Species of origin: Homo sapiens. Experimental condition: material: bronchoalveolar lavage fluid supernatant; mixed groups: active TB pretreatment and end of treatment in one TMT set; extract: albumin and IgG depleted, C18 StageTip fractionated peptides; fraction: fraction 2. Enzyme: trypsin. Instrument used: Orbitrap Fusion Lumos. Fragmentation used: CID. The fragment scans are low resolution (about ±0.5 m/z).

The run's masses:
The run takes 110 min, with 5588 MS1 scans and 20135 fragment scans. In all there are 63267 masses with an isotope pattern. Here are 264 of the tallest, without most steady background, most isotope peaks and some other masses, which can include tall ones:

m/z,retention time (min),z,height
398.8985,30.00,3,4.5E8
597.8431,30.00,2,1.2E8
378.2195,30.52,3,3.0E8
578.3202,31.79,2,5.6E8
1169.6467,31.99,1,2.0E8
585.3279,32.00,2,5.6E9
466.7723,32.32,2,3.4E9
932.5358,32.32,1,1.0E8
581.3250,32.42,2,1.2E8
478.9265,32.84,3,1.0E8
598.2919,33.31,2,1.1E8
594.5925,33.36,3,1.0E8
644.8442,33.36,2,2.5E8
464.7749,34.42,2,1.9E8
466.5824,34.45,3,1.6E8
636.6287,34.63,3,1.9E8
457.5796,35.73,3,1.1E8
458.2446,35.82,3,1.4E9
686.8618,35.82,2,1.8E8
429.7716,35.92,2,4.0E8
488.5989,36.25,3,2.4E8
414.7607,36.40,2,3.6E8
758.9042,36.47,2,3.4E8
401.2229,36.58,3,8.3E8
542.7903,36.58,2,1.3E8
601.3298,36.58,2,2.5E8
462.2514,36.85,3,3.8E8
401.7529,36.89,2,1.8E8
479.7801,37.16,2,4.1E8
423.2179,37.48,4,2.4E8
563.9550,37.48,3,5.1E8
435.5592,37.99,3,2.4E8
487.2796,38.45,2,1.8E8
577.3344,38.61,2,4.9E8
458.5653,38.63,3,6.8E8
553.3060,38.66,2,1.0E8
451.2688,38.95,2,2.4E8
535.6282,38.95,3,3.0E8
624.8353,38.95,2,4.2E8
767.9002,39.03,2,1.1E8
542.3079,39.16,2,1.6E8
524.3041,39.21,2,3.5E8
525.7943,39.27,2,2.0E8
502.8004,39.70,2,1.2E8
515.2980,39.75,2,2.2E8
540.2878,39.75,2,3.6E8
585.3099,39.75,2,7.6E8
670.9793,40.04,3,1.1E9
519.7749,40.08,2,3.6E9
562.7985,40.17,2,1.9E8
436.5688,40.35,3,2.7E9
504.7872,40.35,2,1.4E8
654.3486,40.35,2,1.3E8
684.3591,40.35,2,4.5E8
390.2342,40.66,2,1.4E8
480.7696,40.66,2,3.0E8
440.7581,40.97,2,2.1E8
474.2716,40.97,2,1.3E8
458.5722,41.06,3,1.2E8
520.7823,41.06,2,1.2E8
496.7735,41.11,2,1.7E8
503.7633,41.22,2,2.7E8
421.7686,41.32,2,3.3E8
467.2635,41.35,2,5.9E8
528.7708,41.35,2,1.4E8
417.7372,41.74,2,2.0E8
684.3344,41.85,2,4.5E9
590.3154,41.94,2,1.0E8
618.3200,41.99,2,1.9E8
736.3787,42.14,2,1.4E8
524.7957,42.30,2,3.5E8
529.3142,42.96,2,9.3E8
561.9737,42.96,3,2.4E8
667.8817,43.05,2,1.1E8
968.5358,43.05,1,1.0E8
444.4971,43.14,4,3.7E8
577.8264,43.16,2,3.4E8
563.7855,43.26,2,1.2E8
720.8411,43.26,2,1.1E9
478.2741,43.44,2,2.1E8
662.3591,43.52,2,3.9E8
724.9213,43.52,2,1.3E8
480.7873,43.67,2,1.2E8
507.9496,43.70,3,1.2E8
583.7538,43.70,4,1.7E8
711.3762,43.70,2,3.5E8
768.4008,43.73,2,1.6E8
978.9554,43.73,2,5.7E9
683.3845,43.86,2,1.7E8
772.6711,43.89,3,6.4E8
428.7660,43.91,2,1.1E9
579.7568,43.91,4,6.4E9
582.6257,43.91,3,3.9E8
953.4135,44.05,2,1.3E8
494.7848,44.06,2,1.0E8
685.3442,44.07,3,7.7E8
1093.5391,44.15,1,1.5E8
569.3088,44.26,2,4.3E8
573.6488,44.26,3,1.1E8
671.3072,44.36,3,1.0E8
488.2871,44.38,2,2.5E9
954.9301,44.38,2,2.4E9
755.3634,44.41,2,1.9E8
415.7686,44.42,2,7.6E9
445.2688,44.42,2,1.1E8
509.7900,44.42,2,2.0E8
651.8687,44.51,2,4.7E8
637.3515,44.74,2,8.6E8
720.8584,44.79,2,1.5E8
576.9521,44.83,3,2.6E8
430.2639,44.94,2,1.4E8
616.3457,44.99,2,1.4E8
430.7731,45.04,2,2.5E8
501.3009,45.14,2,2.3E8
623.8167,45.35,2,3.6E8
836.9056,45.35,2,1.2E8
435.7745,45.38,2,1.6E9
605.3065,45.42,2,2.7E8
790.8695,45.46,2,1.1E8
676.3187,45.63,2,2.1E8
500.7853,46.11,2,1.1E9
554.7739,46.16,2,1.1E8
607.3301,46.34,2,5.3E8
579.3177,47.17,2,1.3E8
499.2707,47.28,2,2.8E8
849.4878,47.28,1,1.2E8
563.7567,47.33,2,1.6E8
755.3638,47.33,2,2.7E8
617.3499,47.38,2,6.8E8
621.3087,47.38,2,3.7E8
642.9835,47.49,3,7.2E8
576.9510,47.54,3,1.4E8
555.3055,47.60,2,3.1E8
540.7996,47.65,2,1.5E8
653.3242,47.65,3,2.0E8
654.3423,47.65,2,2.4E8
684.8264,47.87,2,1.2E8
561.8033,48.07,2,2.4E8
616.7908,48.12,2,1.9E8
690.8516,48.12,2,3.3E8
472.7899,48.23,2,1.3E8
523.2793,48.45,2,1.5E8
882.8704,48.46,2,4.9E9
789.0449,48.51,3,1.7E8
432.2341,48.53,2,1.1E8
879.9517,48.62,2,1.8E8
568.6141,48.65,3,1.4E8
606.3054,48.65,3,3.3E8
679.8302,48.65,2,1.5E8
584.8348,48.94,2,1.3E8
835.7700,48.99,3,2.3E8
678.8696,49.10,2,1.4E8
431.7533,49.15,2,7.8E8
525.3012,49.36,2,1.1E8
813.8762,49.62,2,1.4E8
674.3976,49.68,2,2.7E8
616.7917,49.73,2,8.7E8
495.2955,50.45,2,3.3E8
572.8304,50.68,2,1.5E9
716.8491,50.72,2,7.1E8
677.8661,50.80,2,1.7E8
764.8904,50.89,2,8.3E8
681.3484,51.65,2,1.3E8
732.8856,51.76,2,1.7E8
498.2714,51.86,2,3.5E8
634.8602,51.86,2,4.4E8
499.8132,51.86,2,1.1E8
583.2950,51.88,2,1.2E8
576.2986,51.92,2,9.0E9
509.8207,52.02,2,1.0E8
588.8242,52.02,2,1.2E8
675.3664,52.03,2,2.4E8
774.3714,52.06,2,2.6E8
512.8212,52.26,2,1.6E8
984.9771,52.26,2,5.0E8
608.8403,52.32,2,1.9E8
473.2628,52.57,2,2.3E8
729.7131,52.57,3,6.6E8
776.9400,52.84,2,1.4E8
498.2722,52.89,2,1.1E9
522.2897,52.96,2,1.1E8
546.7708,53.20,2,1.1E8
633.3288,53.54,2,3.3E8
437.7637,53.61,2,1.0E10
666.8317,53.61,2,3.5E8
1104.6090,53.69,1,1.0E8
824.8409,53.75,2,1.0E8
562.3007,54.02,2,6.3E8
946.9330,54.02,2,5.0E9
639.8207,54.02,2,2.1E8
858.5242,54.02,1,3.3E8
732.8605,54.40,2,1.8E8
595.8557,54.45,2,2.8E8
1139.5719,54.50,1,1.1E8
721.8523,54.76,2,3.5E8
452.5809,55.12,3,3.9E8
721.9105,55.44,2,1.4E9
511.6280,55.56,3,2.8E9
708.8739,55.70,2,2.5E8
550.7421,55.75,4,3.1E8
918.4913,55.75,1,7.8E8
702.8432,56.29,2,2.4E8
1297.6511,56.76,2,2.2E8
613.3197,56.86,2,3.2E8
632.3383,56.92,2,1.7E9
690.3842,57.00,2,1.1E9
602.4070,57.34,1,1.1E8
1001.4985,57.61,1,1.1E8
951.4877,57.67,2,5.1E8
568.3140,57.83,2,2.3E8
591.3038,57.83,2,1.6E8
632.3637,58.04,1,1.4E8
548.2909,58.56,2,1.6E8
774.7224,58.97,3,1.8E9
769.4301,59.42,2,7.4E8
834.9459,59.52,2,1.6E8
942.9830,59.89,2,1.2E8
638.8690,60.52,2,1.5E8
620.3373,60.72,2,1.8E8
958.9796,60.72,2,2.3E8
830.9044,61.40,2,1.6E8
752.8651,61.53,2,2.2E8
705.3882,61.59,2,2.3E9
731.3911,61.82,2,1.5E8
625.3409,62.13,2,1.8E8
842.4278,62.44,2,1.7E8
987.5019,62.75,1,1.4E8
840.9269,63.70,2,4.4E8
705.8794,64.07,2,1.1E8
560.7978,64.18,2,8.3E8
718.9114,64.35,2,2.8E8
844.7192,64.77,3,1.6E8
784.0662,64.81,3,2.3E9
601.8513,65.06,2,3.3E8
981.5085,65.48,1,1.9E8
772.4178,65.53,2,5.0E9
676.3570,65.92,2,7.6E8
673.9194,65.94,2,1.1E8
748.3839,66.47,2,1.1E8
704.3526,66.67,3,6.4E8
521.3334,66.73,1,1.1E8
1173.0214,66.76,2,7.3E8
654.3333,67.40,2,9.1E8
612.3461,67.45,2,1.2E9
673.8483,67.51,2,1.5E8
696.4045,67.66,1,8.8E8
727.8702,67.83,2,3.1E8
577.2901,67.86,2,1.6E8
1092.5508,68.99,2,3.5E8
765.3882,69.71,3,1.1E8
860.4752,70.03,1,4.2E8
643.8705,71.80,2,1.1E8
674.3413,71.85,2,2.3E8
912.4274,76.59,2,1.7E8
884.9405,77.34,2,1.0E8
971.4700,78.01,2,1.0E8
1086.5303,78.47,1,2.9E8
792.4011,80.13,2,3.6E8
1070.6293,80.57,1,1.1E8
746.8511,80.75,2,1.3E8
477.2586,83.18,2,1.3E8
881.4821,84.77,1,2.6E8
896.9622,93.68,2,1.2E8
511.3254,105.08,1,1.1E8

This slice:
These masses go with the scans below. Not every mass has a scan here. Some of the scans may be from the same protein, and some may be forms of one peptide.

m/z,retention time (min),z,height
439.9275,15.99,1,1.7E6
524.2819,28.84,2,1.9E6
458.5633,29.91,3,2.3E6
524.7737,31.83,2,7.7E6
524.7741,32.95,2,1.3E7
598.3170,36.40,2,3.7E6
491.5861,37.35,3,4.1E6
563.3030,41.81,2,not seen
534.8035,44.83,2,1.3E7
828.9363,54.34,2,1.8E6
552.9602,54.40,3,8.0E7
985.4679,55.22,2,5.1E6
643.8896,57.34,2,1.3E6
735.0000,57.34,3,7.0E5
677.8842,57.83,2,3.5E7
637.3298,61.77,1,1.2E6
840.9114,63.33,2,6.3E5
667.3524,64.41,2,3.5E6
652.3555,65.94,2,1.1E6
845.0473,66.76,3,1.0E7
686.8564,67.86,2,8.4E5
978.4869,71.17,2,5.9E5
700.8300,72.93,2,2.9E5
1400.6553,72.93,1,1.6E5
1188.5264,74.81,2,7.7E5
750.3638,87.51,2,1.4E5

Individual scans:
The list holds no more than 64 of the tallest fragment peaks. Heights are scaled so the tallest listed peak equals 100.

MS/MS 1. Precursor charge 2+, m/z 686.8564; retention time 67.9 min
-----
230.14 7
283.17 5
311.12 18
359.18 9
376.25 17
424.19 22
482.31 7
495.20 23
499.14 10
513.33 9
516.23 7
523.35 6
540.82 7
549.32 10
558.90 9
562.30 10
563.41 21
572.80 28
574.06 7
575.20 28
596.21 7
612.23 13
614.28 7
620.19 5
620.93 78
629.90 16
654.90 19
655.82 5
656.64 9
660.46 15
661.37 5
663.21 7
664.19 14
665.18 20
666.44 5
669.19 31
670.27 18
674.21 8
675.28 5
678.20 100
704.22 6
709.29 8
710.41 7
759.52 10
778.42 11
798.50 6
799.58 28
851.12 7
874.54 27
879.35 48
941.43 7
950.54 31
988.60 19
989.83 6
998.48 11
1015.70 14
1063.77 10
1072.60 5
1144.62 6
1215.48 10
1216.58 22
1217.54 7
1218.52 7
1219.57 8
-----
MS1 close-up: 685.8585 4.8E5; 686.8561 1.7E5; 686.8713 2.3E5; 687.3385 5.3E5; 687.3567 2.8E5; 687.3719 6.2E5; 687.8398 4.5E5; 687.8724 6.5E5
Identified fragments: y4 = 499.14; y5 = 614.28; y9 = 1072.60; b3 = 513.33; b4 = 660.46; b5 = 759.52; b6 = 874.54; b7 = 988.60; b8²⁺ = 563.41; b9²⁺ = 620.93; y2-H2O = 230.14; y4-NH3 = 482.31; y5-H2O = 596.21; y8-H2O = 941.43; b3-H2O = 495.20; prec-H2O²⁺ = 678.20; b4+i = 661.37
Match: [+229.1629]-ALVFVDNHDN (confidence 0.99)
Source protein: Alpha-amylase 1A (AMY1A, P0DUB6) (or a close relative)

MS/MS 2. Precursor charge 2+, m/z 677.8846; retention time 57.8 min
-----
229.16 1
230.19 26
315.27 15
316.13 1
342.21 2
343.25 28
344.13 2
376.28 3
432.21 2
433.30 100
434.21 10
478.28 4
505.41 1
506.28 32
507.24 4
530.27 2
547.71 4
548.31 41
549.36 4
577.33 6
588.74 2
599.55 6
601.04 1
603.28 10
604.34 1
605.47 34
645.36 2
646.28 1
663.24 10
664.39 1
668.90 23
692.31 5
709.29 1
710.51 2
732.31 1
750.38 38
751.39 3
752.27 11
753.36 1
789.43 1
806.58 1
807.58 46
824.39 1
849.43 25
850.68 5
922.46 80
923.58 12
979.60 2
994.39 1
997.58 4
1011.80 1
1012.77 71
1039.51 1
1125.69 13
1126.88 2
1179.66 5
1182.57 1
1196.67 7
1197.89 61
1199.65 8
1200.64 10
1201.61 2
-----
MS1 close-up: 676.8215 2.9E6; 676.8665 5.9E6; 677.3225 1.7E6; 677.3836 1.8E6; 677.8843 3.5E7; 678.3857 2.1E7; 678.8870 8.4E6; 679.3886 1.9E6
Identified fragments: y1 = 376.28; y2 = 433.30; y3 = 548.31; y4 = 663.24; y5 = 750.38; y6 = 849.43; b1 = 343.25; b2 = 506.28; b3 = 605.47; b4 = 692.31; b5 = 807.58; b6 = 922.46; b7 = 979.60; a1 = 315.27; a2 = 478.28; a3 = 577.33; prec-H2O²⁺ = 668.90; y2+i = 434.21; b2+i = 507.24; y3+i = 549.36; y5+i = 751.39; b6+i = 923.58
Match: [+229.1629]-IYVSDDGK[+229.1629] (confidence 0.99)
Source protein: Alpha-amylase 1A (AMY1A, P0DUB6) (or a close relative)

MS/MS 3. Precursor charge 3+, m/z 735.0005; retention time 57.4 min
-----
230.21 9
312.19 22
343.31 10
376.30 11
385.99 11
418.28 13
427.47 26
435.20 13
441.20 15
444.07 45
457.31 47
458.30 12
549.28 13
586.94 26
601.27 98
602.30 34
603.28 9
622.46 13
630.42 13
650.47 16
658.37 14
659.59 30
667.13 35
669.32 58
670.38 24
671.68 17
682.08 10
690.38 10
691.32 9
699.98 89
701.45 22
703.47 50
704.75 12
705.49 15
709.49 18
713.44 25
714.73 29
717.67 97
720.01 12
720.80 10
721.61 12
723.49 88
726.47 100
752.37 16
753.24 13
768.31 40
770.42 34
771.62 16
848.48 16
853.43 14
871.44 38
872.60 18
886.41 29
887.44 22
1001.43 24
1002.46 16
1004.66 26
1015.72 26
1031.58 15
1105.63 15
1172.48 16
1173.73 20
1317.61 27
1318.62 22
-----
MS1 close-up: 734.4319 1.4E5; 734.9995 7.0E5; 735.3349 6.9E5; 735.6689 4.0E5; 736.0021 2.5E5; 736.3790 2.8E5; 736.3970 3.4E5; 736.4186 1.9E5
Identified fragments: y2 = 312.19; y3 = 441.20; y4 = 601.27; y6 = 886.41; y7 = 1001.43; y9 = 1172.48; y9²⁺ = 586.94; y10²⁺ = 667.13; y11²⁺ = 717.67; b1 = 343.31; b2 = 457.31; b4 = 669.32; b5 = 770.42; b6 = 871.44; b7 = 1031.58; b10 = 1317.61; b10²⁺ = 659.59; y8-H2O²⁺ = 549.28; b6-H2O = 853.43; b10-H2O²⁺ = 650.47; b11²⁺ or b5-H2O = 752.37; b2+i = 458.30; y4+i = 602.30; b4+i = 670.38; b6+i = 872.60; y7+i = 1002.46; b10+i = 1318.62
Match: [+229.1629]-INPDTTC[+57.0215]GNDWVC[+57.0215]EHR (confidence 0.99)
Source protein: Alpha-amylase 1A (AMY1A, P0DUB6) (or a close relative)

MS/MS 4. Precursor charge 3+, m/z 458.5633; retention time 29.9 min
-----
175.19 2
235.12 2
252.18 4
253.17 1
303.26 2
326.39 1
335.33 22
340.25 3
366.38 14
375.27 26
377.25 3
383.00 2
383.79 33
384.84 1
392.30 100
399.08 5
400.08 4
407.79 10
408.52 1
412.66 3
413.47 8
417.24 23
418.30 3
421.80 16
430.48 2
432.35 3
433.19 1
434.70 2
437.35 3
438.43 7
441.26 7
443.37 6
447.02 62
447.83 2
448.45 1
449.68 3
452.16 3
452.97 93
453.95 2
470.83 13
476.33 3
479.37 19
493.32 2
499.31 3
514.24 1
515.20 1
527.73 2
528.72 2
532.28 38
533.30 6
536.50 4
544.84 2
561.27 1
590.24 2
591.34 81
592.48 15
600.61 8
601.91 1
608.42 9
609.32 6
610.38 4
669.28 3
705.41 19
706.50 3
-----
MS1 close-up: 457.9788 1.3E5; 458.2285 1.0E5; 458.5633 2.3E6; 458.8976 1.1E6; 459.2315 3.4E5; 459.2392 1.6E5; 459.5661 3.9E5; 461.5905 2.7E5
Identified fragments: y1 = 175.19; y2 = 303.26; y3 = 417.24; y4 = 532.28; y5 = 669.28; y5²⁺ = 335.33; y6²⁺ = 392.30; y7²⁺ = 449.68; y8²⁺ = 499.31; b1 = 377.25; b2 = 476.33; b3 = 591.34; b4 = 705.41; b5²⁺ = 421.80; b6²⁺ = 479.37; b7²⁺ = 536.50; prec-H2O³⁺ = 452.97; y3+i = 418.30; y4+i = 533.30; b3+i = 592.48; b4+i = 706.50
Match: [+229.1629]-FVDNHDNQR (confidence 0.99)
Source protein: Alpha-amylase 1A (AMY1A, P0DUB6) (or a close relative)

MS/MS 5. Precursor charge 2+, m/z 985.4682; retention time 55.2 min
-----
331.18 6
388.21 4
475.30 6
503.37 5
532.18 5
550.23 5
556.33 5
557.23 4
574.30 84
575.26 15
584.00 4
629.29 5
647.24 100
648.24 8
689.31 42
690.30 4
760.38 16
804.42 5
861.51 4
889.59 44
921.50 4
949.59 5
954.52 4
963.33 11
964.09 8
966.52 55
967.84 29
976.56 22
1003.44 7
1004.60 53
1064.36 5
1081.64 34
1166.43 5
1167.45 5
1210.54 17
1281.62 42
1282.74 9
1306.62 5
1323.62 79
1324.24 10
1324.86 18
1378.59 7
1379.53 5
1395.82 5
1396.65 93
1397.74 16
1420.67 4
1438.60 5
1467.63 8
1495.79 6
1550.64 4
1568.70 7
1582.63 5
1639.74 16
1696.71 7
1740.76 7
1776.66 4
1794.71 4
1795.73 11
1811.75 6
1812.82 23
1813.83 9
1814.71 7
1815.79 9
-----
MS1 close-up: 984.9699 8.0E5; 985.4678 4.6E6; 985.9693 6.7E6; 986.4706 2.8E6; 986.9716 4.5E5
Identified fragments: y4 = 503.37; y5 = 574.30; y6 = 689.31; y7 = 804.42; y9 = 1081.64; y10 = 1210.54; y11 = 1323.62; y12 = 1438.60; y13 = 1495.79; y14 = 1582.63; y15 = 1639.74; b1 = 331.18; b2 = 388.21; b3 = 475.30; b5 = 647.24; b6 = 760.38; b7 = 889.59; b8 = 1003.44; b9 = 1166.43; b10 = 1281.62; b11 = 1396.65; b12 = 1467.63; b13 = 1568.70; b14 = 1696.71; b15 = 1795.73; y5-H2O = 556.33; y8-H2O = 949.59; y11-NH3 = 1306.62; y12-H2O = 1420.67; b5-H2O = 629.29; b11-H2O = 1378.59; b13-H2O = 1550.64; a7 = 861.51; prec-H2O²⁺ = 976.56; y5+i = 575.26; b5+i = 648.24; y6+i = 690.30; b10+i = 1282.74; b11+i = 1397.74
Match: [+229.1629]-TGSGDIENYN[+0.9840]DATQVR (confidence 0.95); [+229.1629]-TGSGDIEN[+0.9840]YNDATQVR (confidence 0.05)
Source protein: Alpha-amylase 1A (AMY1A, P0DUB6) (or a close relative)

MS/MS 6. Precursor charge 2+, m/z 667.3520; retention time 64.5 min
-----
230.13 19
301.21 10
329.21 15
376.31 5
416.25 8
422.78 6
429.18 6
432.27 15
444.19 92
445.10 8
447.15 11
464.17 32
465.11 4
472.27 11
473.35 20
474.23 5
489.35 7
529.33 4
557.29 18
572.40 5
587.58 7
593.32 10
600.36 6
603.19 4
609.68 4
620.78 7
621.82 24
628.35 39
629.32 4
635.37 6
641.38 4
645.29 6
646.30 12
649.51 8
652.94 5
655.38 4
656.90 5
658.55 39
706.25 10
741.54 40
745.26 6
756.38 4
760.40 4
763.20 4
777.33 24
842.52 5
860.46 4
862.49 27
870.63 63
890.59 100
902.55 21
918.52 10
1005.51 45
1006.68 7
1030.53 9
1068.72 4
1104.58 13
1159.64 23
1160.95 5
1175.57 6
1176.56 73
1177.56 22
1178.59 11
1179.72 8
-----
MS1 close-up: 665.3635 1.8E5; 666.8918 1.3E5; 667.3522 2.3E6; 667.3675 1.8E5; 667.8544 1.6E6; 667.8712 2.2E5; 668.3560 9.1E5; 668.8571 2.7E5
Identified fragments: y3 = 464.17; y4 = 593.32; y5 = 706.25; y6 = 777.33; y7 = 890.59; y8 = 1005.51; b1 = 329.21; b2 = 444.19; b3 = 557.29; b4 = 628.35; b5 = 741.54; b6 = 870.63; b7 = 1030.53; b8 = 1159.64; y3-NH3 = 447.15; y6-NH3 = 760.40; a1 = 301.21; a2 = 416.25; a3 = 529.33; a4 = 600.36; a6 = 842.52; prec-H2O²⁺ = 658.55; b2+i = 445.10; y3+i = 465.11; b4+i = 629.32; y8+i = 1006.68
Match: [+229.1629]-VDIALEC[+57.0215]ER (confidence 0.99)
Source protein: Alpha-amylase 1A (AMY1A, P0DUB6) (or a close relative)

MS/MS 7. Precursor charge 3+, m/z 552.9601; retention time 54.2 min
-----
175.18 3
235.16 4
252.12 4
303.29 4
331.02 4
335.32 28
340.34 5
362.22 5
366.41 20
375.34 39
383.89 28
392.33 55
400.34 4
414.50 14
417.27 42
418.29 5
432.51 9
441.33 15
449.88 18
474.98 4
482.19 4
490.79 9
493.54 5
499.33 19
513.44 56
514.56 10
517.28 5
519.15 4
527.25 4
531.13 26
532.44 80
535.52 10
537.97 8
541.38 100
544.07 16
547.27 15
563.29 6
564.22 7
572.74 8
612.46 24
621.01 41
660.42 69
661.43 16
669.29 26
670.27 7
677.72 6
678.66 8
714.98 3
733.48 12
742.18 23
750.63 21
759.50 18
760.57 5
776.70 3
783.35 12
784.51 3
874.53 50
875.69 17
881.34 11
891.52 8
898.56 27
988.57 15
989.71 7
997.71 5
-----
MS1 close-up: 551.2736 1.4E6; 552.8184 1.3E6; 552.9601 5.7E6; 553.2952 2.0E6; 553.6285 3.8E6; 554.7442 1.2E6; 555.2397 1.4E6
Relative to scan 4, the neutral mass is about 283.19 Da heavier. The peaks in common include that scan's y2, y3, y4, y5, y5²⁺, y6²⁺, y7²⁺ and y8²⁺. Moved by the same mass, divided by the ion's charge: that scan's b1 to 660.42 (b4 here), b2 to 759.50 (b5 here), b3 to 874.53 (b6 here), b4 to 988.57 (b7 here), b5²⁺ to 563.29 (b8²⁺ here).
Identified fragments: y1 = 175.18; y2 = 303.29; y3 = 417.27; y4 = 532.44; y5 = 669.29; y5²⁺ = 335.32; y6 = 783.35; y6²⁺ = 392.33; y7²⁺ = 449.88; y8²⁺ = 499.33; y9²⁺ = 572.74; b3 = 513.44; b4 = 660.42; b5 = 759.50; b6 = 874.53; b7 = 988.57; b8²⁺ = 563.29; b9²⁺ = 621.01; b11²⁺ = 742.18; y7-NH3 = 881.34; prec-H2O³⁺ = 547.27; y3+i = 418.29; b3+i = 514.56; b4+i = 661.43; y5+i = 670.27; b5+i = 760.57; y6+i = 784.51; b6+i = 875.69; b7+i = 989.71
Match: [+229.1629]-ALVFVDNHDNQR (confidence 0.99)
Source protein: Alpha-amylase 1A (AMY1A, P0DUB6) (or a close relative)

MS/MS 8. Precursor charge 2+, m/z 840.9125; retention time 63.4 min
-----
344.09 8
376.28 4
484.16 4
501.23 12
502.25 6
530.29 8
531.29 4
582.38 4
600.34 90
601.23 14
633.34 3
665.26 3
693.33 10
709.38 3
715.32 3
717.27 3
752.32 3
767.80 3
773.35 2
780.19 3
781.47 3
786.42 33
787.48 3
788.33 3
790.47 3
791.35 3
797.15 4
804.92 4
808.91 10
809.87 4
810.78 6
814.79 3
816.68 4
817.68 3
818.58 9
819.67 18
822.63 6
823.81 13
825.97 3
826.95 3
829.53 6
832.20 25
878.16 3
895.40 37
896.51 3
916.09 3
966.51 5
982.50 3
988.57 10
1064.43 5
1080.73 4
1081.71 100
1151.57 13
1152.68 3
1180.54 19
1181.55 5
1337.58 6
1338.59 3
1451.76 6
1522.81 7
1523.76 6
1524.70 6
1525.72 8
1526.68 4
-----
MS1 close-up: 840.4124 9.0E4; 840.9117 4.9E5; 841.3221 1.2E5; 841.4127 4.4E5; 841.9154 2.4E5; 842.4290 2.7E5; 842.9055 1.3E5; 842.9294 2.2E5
Identified fragments: y5 = 501.23; y6 = 600.34; y7 = 715.32; y8 = 786.42; y10 = 988.57; y11 = 1151.57; y12 = 1337.58; b1 = 344.09; b2 = 530.29; b3 = 693.33; b5 = 895.40; b6 = 966.51; b8 = 1180.54; y5-NH3 = 484.16; y6-H2O = 582.38; b7-NH3 = 1064.43; a3 = 665.26; a4 = 752.32; prec-H2O²⁺ = 832.20; y6+i = 601.23; y8+i = 787.48; b5+i = 896.51; y11+i = 1152.68; b8+i = 1181.55; y12+i = 1338.59
Match: [+229.1629]-NWYSDADVPASAR (confidence 0.99)
Source protein: Alkaline phosphatase, placental type (ALPP, P05187) (or a close relative)

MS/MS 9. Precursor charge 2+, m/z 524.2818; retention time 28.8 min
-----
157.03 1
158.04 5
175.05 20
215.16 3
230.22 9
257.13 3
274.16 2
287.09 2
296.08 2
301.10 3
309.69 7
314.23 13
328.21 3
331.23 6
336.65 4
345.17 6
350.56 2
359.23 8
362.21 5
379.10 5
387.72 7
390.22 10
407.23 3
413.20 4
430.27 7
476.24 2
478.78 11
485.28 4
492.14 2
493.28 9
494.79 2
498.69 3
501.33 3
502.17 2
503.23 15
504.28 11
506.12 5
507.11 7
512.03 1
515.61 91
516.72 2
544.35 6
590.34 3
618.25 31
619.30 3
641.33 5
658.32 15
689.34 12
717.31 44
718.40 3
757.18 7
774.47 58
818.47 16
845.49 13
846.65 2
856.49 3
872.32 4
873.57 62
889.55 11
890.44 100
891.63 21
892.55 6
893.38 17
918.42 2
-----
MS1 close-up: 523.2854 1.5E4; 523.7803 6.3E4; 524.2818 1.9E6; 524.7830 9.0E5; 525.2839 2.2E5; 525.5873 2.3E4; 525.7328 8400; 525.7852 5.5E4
Identified fragments: y1 = 175.05; y2 = 274.16; y3 = 331.23; y4 = 430.27; y5 = 544.35; y6 = 658.32; b1 = 390.22; b2 = 504.28; b3 = 618.25; b4 = 717.31; b5 = 774.47; b6 = 873.57; y1-NH3 = 158.04; y2-NH3 = 257.13; y3-NH3 = 314.23; y4-NH3 = 413.20; y6-NH3 = 641.33; b6-NH3 = 856.49; a1 = 362.21; a2 = 476.24; a3 = 590.34; a4 = 689.34; a6 = 845.49; prec-H2O²⁺ = 515.61; b3+i = 619.30; b4+i = 718.40
Match: [+229.1629]-C[+57.0215]NNVGVR (confidence 0.99)
Source protein: Alpha-amylase 1A (AMY1A, P0DUB6) (or a close relative)

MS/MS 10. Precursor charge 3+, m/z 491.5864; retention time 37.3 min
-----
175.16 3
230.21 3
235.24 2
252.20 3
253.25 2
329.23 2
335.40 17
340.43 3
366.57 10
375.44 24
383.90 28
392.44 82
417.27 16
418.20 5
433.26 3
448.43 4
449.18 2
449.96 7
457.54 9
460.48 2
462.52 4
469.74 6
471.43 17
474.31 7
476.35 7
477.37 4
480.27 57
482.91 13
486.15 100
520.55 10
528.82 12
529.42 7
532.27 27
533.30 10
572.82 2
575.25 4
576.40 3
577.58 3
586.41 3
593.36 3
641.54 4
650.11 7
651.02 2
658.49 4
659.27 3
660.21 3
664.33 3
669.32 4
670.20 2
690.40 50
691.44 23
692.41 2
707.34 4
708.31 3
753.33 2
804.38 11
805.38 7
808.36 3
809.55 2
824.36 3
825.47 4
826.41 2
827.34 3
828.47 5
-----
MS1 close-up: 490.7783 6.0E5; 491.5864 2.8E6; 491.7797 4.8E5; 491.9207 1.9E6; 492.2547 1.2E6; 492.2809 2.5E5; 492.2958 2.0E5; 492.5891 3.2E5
Compared with scan 4, the neutral mass is about 99.07 Da heavier. Recurring here: that scan's y1, y3, y4, y5, y5²⁺ and y6²⁺. Shifted by that mass, divided by the ion's charge: scan 4's b1 to 476.35 (b2 here), b3 to 690.40 (b4 here), b4 to 804.38 (b5 here), b5²⁺ to 471.43 (b6²⁺ here), b6²⁺ to 528.82 (b7²⁺ here).
Identified fragments: y1 = 175.16; y3 = 417.27; y4 = 532.27; y5 = 669.32; y5²⁺ = 335.40; y6²⁺ = 392.44; y9²⁺ = 572.82; b1 = 329.23; b2 = 476.35; b4 = 690.40; b5 = 804.38; b6²⁺ = 471.43; b7²⁺ = 528.82; a2 = 448.43; y3+i = 418.20; y4+i = 533.30; b4+i = 691.44; b5+i = 805.38
Match: [+229.1629]-VFVDNHDNQR (confidence 0.99)
Source protein: Alpha-amylase 1A (AMY1A, P0DUB6) (or a close relative)

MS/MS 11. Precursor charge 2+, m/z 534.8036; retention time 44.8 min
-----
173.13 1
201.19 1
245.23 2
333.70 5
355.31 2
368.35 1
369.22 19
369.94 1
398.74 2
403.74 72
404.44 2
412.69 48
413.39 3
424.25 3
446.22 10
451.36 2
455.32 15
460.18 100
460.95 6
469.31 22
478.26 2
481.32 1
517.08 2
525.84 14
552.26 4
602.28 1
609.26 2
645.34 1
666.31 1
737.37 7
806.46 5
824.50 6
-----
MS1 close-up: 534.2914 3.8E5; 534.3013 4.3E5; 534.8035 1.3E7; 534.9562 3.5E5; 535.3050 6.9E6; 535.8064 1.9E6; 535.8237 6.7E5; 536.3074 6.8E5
Identified fragments: y2 = 245.23; y5 = 460.18; y6 = 517.08; b2 = 424.25; b4 = 552.26; b5 = 609.26; b6 = 666.31; b6²⁺ = 333.70; b7 = 737.37; b7²⁺ = 369.22; b8 = 824.50; b8²⁺ = 412.69; b9²⁺ = 469.31; b8-H2O = 806.46; b8-H2O²⁺ = 403.74; prec-H2O²⁺ = 525.84
Match: [+229.1629]-GHGAGGASIL (confidence 0.99)
Source protein: Alpha-amylase 1A (AMY1A, P0DUB6) (or a close relative)

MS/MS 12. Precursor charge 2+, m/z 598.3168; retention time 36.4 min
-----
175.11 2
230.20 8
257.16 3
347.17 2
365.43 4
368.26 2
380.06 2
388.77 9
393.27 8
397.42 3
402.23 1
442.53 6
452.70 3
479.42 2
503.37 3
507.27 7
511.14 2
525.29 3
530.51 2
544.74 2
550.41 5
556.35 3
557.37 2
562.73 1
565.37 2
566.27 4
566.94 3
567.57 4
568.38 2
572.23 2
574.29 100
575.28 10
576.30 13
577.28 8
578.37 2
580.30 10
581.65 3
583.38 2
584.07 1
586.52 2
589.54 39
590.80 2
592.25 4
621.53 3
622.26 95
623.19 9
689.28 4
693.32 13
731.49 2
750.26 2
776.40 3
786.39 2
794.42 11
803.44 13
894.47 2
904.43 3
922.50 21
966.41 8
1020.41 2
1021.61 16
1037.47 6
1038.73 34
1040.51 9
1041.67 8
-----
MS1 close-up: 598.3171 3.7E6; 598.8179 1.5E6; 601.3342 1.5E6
Relative to scan 5, this peptide measures about 774.30 Da lighter. Shared peaks include scan 5's y4 and y5. Moved by the same mass: scan 5's b10 to 507.27 (b2 here), b11 to 622.26 (b3 here), b12 to 693.32 (b4 here), b13 to 794.42 (b5 here), b14 to 922.50 (b6 here).
Identified fragments: y1 = 175.11; y3 = 402.23; y4 = 503.37; y5 = 574.29; y7 = 803.44; b1 = 393.27; b2 = 507.27; b3 = 622.26; b4 = 693.32; b5 = 794.42; b6 = 922.50; b7 = 1021.61; y2-NH3 = 257.16; y5-H2O = 556.35; y7-NH3 = 786.39; b5-H2O = 776.40; b6-H2O = 904.43; a2 = 479.42; prec-H2O²⁺ = 589.54; y5+i = 575.28; b3+i = 623.19
Match: [+229.1629]-YNDATQVR (confidence 0.99)
Source protein: Alpha-amylase 1A (AMY1A, P0DUB6) (or a close relative)

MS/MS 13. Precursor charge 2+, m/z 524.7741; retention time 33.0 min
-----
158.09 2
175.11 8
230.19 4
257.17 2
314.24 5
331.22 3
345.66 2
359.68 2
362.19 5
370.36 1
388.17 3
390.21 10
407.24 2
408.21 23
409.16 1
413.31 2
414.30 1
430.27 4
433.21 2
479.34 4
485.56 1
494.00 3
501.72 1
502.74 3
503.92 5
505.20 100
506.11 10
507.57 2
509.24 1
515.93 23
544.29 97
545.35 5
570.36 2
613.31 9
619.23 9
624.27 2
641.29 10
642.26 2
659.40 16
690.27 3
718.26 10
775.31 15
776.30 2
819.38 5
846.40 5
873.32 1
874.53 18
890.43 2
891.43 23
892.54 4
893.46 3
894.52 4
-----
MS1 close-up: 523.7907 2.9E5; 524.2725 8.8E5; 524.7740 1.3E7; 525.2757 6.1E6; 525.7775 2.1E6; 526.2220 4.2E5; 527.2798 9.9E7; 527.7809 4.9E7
Compared with scan 9, this peptide measures about 0.98 Da heavier. The peaks in common include scan 9's b1, y1, y3, y4 and y5.
Identified fragments: y1 = 175.11; y3 = 331.22; y4 = 430.27; y5 = 544.29; y6 = 659.40; b1 = 390.21; b2 = 505.20; b3 = 619.23; b4 = 718.26; b5 = 775.31; b6 = 874.53; y3-NH3 = 314.24; y6-H2O = 641.29; a1 = 362.19; a4 = 690.27; a6 = 846.40; prec-H2O²⁺ = 515.93; b2+i = 506.11; y5+i = 545.35; b5+i = 776.30
Match: [+229.1629]-C[+57.0215]N[+0.9840]NVGVR (confidence 0.95)
Source protein: Alpha-amylase 1A (AMY1A, P0DUB6) (or a close relative)

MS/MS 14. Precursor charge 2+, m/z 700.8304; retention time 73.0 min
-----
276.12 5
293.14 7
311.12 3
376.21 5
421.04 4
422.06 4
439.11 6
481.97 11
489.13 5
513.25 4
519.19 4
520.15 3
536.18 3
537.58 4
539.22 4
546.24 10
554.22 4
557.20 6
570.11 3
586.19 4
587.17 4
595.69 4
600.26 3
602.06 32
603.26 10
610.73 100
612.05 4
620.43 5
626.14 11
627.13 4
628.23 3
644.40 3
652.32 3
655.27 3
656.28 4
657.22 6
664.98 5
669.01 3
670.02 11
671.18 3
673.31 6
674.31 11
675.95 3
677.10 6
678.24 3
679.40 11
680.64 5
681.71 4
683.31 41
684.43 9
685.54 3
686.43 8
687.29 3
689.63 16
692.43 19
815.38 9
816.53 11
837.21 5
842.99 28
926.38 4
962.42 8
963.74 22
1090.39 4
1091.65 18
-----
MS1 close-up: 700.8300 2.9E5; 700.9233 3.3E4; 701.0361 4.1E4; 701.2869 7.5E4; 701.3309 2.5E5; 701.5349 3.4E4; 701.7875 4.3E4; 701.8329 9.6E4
Identified fragments: y2 = 311.12; y3 = 439.11; y4 = 586.19; b3 = 602.06; b5 = 815.38; b6 = 962.42; b7 = 1090.39; y2-H2O = 293.14; y3-H2O = 421.04; b4-H2O or y5-NH3 = 683.31
Match: [+229.1629]-DQEVNFQEY (confidence 0.95)
Source protein: Protein S100-A6 (S100A6, P06703)

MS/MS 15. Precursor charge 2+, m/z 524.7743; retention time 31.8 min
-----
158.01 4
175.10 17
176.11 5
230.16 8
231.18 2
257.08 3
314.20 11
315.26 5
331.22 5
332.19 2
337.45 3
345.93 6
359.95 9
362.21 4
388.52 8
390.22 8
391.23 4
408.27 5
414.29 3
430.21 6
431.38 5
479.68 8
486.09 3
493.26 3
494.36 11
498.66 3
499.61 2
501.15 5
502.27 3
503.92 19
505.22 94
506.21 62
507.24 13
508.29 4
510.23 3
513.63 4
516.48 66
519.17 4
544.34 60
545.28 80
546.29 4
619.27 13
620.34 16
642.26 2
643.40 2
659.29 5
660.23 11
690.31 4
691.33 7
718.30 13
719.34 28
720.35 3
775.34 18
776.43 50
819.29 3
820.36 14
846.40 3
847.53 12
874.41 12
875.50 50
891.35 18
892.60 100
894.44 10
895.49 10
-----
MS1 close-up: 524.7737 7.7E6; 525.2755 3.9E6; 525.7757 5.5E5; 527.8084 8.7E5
Same precursor as scan 13. Recurring here: scan 13's b4, b5, b6, y1, y3, y4, y5 and y6.
Identified fragments: y1 = 175.10; y3 = 331.22; y4 = 430.21; y5 = 544.34; y6 = 659.29; b1 = 390.22; b2 = 505.22; b3 = 619.27; b4 = 718.30; b5 = 775.34; b6 = 874.41; y1-NH3 = 158.01; y2-NH3 = 257.08; y3-NH3 = 314.20; y6-NH3 = 642.26; a1 = 362.21; a4 = 690.31; a6 = 846.40
Match: [+229.1629]-C[+57.0215]N[+0.9840]NVGVR (confidence 0.98)
Source protein: Alpha-amylase 1A (AMY1A, P0DUB6) (or a close relative)

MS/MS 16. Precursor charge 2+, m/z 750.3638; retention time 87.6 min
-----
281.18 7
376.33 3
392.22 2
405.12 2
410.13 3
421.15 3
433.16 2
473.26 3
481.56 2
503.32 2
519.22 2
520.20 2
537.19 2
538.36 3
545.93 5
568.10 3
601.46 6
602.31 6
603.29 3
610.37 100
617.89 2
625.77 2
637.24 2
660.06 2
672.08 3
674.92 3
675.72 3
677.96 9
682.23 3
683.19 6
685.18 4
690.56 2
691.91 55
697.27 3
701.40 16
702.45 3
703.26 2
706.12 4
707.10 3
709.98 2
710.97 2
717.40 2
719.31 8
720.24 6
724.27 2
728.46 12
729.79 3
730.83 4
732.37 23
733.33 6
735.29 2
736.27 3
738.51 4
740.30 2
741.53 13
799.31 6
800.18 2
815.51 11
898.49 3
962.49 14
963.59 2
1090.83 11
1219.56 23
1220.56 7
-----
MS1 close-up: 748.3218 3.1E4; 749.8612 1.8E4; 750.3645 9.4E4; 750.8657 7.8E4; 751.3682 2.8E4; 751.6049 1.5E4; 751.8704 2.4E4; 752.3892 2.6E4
Against scan 14, this peptide measures about 99.07 Da heavier. Recurring here: that scan's b3, b5 and b6. Moved by the same mass: that scan's y2 to 410.13 (y3 here), y3 to 538.36 (y4 here).
Identified fragments: y2 = 281.18; y3 = 410.13; y4 = 538.36; y6 = 799.31; y7 = 898.49; b2 = 473.26; b3 = 602.31; b4 = 701.40; b5 = 815.51; b6 = 962.49; b8 = 1219.56; y3-H2O = 392.22; prec-H2O²⁺ = 741.53; b3+i = 603.29; b4+i = 702.45; y6+i = 800.18; b6+i = 963.59; b8+i = 1220.56
Match: [+229.1629]-DQEVNFQEYV (confidence 0.99)
Source protein: Protein S100-A6 (S100A6, P06703)

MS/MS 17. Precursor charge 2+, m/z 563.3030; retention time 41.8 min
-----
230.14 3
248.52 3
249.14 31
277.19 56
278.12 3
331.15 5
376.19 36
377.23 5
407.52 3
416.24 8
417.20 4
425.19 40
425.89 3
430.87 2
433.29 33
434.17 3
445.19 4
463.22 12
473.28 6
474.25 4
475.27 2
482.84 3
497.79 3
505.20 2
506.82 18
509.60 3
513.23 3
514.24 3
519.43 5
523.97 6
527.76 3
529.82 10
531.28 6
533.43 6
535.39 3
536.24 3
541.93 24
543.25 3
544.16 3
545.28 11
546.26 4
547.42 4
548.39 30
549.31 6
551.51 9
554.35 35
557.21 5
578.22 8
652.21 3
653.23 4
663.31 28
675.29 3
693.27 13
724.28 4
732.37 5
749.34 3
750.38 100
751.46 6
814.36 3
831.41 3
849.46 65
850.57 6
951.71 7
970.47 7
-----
Compared with scan 2, this peptide measures about 229.16 Da lighter. Recurring here: that scan's y2, y3, y4, y5 and y6. Shifted by that mass: scan 2's b2 to 277.19, b4 to 463.22, b5 to 578.22, b6 to 693.27.
Identified fragments: y2 = 433.29; y3 = 548.39; y4 = 663.31; y5 = 750.38; y6 = 849.46; y6²⁺ = 425.19; y7²⁺ = 506.82; b2 = 277.19; b4 = 463.22; b5 = 578.22; b6 = 693.27; y3-NH3 = 531.28; y6-H2O = 831.41; b4-H2O = 445.19; b6-H2O = 675.29; a2 = 249.14; b3 or y1 = 376.19; prec-H2O²⁺ = 554.35; y2+i = 434.17; y3+i = 549.31; y5+i = 751.46; y6+i = 850.57
Match: IYVSDDGK[+229.1629] (confidence 0.99)
Source protein: Alpha-amylase 1A (AMY1A, P0DUB6) (or a close relative)

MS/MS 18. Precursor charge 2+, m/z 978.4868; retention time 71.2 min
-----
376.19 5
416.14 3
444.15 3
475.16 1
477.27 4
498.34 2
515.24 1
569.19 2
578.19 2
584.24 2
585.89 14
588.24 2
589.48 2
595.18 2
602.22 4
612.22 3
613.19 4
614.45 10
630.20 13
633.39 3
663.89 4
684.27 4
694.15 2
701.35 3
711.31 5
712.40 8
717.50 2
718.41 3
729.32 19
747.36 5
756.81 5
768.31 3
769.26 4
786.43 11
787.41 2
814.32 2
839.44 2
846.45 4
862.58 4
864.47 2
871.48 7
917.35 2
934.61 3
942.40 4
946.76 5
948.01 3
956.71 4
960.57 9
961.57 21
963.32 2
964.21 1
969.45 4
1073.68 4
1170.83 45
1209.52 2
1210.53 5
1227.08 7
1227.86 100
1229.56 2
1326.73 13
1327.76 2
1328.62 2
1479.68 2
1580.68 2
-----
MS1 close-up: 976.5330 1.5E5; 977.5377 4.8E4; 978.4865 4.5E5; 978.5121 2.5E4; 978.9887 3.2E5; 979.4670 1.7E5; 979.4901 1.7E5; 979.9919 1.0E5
Identified fragments: y1 = 376.19; y2 = 477.27; y4 = 633.39; y5 = 747.36; y6 = 862.58; y8 = 1073.68; y9 = 1170.83; y9²⁺ = 585.89; y10 = 1227.86; y10²⁺ = 614.45; y11 = 1326.73; y11²⁺ = 663.89; y12²⁺ = 756.81; y14²⁺ = 871.48; b4 = 444.15; b5 = 630.20; b6 = 729.32; b7 = 786.43; b11 = 1209.52; b14 = 1479.68; b15 = 1580.68; y10-NH3 = 1210.53; b5-H2O = 612.22; b5-NH3 = 613.19; b6-H2O = 711.31; b6-NH3 = 712.40; b7-H2O = 768.31; b7-NH3 = 769.26; b9-NH3 = 963.32; a4 = 416.14; a5 = 602.22; a6 = 701.35; prec-H2O²⁺ = 969.45; b7+i = 787.41; b9-NH3+i = 964.21; y11+i = 1327.76
Match: DVNDWVGPPNDNGVTK[+229.1629] (confidence 0.99)
Source protein: Alpha-amylase 1A (AMY1A, P0DUB6)

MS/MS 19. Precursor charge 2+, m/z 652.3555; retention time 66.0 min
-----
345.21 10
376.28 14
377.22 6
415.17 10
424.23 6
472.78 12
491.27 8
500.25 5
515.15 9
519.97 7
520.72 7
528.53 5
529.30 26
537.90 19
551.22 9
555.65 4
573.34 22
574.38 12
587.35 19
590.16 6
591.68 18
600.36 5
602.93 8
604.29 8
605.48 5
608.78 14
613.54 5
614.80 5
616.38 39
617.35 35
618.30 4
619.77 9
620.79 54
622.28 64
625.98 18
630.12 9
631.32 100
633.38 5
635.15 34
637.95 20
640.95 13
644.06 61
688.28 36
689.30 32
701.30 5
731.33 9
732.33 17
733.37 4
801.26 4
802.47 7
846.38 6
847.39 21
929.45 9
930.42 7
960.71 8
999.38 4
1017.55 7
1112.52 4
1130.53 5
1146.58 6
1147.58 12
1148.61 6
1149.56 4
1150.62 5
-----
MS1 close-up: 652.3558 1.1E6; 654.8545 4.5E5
Identified fragments: y5 = 616.38; y6 = 731.33; y7 = 846.38; b1 = 345.21; b3 = 573.34; b4 = 688.28; b5 = 801.26; b6 = 929.45; b7-NH3 = 999.38; b8-NH3 = 1112.52
Match: [+229.1629]-DIDDLQSIR (confidence 0.99)
Source protein: Carbonyl reductase [NADPH] 1 (CBR1, P16152) (or a close relative)

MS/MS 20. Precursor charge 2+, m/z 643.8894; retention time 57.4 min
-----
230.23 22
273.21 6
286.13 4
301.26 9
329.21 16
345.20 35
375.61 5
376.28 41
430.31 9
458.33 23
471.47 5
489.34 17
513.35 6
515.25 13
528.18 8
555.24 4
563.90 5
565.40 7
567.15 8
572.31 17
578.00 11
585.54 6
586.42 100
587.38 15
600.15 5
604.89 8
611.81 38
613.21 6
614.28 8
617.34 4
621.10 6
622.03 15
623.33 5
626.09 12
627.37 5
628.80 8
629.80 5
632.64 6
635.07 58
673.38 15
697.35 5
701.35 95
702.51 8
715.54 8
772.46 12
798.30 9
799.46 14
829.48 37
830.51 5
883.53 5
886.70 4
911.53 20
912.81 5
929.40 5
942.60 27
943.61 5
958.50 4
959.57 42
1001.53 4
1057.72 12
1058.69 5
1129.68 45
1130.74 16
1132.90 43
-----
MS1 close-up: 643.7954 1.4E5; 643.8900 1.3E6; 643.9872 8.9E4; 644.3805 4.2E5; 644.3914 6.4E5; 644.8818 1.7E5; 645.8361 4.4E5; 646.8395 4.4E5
Identified fragments: y1 = 376.28; y2 = 489.34; y3 = 586.42; y4 = 715.54; y5 = 772.46; y6 = 829.48; y7 = 942.60; b1 = 345.20; b2 = 458.33; b3 = 515.25; b4 = 572.31; b5 = 701.35; b6 = 798.30; b7 = 911.53; y4-H2O = 697.35; a2 = 430.31; a5 = 673.38; a7 = 883.53; prec-H2O²⁺ = 635.07; y3+i = 587.38; b5+i = 702.51; y6+i = 830.51; y7+i = 943.61
Match: [+229.1629]-DLGGEPIK[+229.1629] (confidence 0.99)
Source protein: Alpha-amylase 1A (AMY1A, P0DUB6) (or a close relative)

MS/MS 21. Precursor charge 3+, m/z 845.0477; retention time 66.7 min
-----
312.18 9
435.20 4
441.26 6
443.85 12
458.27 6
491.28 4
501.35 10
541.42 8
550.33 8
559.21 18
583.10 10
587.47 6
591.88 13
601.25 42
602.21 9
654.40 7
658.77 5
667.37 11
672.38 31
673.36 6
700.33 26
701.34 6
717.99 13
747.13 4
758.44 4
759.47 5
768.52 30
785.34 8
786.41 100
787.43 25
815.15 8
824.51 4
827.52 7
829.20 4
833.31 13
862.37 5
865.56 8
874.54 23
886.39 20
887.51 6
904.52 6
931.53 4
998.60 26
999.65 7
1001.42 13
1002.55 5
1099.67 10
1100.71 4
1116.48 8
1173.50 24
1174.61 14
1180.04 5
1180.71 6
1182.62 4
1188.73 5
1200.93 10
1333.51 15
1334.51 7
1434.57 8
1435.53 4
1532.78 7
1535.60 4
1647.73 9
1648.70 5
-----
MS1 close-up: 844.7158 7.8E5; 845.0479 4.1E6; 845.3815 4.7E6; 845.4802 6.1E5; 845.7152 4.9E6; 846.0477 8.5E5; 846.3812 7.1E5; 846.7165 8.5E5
Against scan 3, this peptide measures about 330.14 Da heavier. Recurring here: scan 3's y2, y3, y4, y6, y7, y10²⁺ and y11²⁺. Moved by the same mass, divided by the ion's charge: scan 3's b10 to 1647.73 (b13 here), b10²⁺ to 824.51 (b13²⁺ here).
Identified fragments: y2 = 312.18; y3 = 441.26; y4 = 601.25; y5 = 700.33; y6 = 886.39; y6²⁺ = 443.85; y7 = 1001.42; y7²⁺ = 501.35; y8 = 1116.48; y9 = 1173.50; y9²⁺ = 587.47; y10 = 1333.51; y10²⁺ = 667.37; y11 = 1434.57; y11²⁺ = 717.99; y12 = 1535.60; y14²⁺ = 874.54; y15²⁺ = 931.53; b2 = 458.27; b4 = 672.38; b5 = 786.41; b7 = 998.60; b8 = 1099.67; b12 = 1532.78; b13 = 1647.73; b13²⁺ = 824.51; b18²⁺ = 1180.04; y12-H2O²⁺ = 759.47; b3-H2O = 541.42; b4-H2O = 654.40; b9-H2O = 1182.62; b9-H2O²⁺ = 591.88; b3 or y8²⁺ = 559.21; y12²⁺ or b5-H2O = 768.52; b6-H2O or y14-H2O²⁺ = 865.56; y4+i = 602.21; b4+i = 673.36; y5+i = 701.34; b5+i = 787.43; y6+i = 887.51; b7+i = 999.65; y7+i = 1002.55; b8+i = 1100.71; y9+i = 1174.61; y10+i = 1334.51; y11+i = 1435.53; b13+i = 1648.70
Match: [+229.1629]-EVTINPDTTC[+57.0215]GN[+0.9840]DWVC[+57.0215]EHR (confidence 0.99)
Source protein: Alpha-amylase 1A (AMY1A, P0DUB6) (or a close relative)

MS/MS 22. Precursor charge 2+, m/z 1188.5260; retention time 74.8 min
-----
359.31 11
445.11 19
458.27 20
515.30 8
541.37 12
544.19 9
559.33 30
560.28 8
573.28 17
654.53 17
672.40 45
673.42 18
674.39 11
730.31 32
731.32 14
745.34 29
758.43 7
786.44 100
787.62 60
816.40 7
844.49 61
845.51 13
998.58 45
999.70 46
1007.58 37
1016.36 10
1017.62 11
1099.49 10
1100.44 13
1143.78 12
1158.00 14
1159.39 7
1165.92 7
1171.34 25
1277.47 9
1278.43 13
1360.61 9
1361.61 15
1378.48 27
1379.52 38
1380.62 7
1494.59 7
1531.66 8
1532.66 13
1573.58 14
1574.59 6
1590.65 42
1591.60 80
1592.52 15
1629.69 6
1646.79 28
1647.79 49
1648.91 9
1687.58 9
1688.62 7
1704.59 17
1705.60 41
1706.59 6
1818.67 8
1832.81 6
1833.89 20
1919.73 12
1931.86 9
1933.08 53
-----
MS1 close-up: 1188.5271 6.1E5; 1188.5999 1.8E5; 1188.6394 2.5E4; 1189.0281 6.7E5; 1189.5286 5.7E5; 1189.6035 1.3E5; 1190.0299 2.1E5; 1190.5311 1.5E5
Against scan 21, this peptide measures about 157.08 Da lighter. Recurring here: that scan's b2, b4, b5, b7 and b8. Shifted by that mass: that scan's y9 to 1016.36 (y8 here), y11 to 1277.47 (y10 here), y12 to 1378.48 (y11 here).
Identified fragments: y3 = 445.11; y4 = 544.19; y5 = 730.31; y8 = 1016.36; y10 = 1277.47; y11 = 1378.48; y13 = 1590.65; y14 = 1704.59; b1 = 359.31; b2 = 458.27; b3 = 559.33; b4 = 672.40; b5 = 786.44; b7 = 998.58; b8 = 1099.49; b10 = 1360.61; b12 = 1531.66; b13 = 1646.79; b14 = 1832.81; b15 = 1931.86; y9-NH3 = 1159.39; y13-NH3 = 1573.58; y14-NH3 = 1687.58; b3-H2O = 541.37; b4-H2O = 654.53; b13-NH3 = 1629.69; a5 = 758.43; b3+i = 560.28; b4+i = 673.42; y5+i = 731.32; b5+i = 787.62; y13-NH3+i = 1574.59; y14-NH3+i = 1688.62
Match: [+229.1629]-EVTINPDTTC[+57.0215]GNDWVC[+57.0215]EH (confidence 0.99)
Source protein: Alpha-amylase 1A (AMY1A, P0DUB6) (or a close relative)

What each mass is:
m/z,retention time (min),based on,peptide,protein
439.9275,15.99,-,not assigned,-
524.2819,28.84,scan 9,[+229.1629]-C[+57.0215]NNVGVR,AMY1A (or a close relative)
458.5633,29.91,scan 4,[+229.1629]-FVDNHDNQR,AMY1A (or a close relative)
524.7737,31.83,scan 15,[+229.1629]-C[+57.0215]N[+0.9840]NVGVR,AMY1A (or a close relative)
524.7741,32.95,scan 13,[+229.1629]-C[+57.0215]N[+0.9840]NVGVR,AMY1A (or a close relative)
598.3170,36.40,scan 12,[+229.1629]-YNDATQVR,AMY1A (or a close relative)
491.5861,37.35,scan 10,[+229.1629]-VFVDNHDNQR,AMY1A (or a close relative)
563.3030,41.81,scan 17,IYVSDDGK[+229.1629],AMY1A (or a close relative)
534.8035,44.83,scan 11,[+229.1629]-GHGAGGASIL,AMY1A (or a close relative)
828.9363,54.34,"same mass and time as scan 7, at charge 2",[+229.1629]-ALVFVDNHDNQR,AMY1A (or a close relative)
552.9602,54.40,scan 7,[+229.1629]-ALVFVDNHDNQR,AMY1A (or a close relative)
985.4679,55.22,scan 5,[+229.1629]-TGSGDIENYN[+0.9840]DATQVR (site uncertain),AMY1A (or a close relative)
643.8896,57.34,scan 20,[+229.1629]-DLGGEPIK[+229.1629],AMY1A (or a close relative)
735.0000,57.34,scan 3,[+229.1629]-INPDTTC[+57.0215]GNDWVC[+57.0215]EHR,AMY1A (or a close relative)
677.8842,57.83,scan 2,[+229.1629]-IYVSDDGK[+229.1629],AMY1A (or a close relative)
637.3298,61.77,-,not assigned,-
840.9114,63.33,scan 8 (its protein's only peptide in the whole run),[+229.1629]-NWYSDADVPASAR,ALPP (or a close relative) (rests on one peptide)
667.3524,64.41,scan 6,[+229.1629]-VDIALEC[+57.0215]ER,AMY1A (or a close relative)
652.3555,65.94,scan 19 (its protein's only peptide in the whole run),[+229.1629]-DIDDLQSIR,CBR1 (or a close relative) (rests on one peptide)
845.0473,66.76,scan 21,[+229.1629]-EVTINPDTTC[+57.0215]GN[+0.9840]DWVC[+57.0215]EHR,AMY1A (or a close relative)
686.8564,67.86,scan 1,[+229.1629]-ALVFVDNHDN,AMY1A (or a close relative)
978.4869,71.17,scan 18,DVNDWVGPPNDNGVTK[+229.1629],AMY1A
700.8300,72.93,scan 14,[+229.1629]-DQEVNFQEY,S100A6
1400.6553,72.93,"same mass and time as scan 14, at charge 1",[+229.1629]-DQEVNFQEY,S100A6
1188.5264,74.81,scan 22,[+229.1629]-EVTINPDTTC[+57.0215]GNDWVC[+57.0215]EH,AMY1A (or a close relative)
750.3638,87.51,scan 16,[+229.1629]-DQEVNFQEYV,S100A6

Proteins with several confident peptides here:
- Scans 1, 2, 3, 4, 5, 6, 7, 9, 10, 11, 12, 13, 15, 17, 18, 20, 21 and 22: 15 peptides of Alpha-amylase 1A (AMY1A, P0DUB6). These scans cover residues 37-45, 101-107, 158-173, 251-258, 307-328, 368-402 and 482-489 of its 511 residues. 14 of the peptides could also come from a close relative.
- Scans 14 and 16: 2 peptides of Protein S100-A6 (S100A6, P06703). These scans cover residues 65-74 of its 90 residues.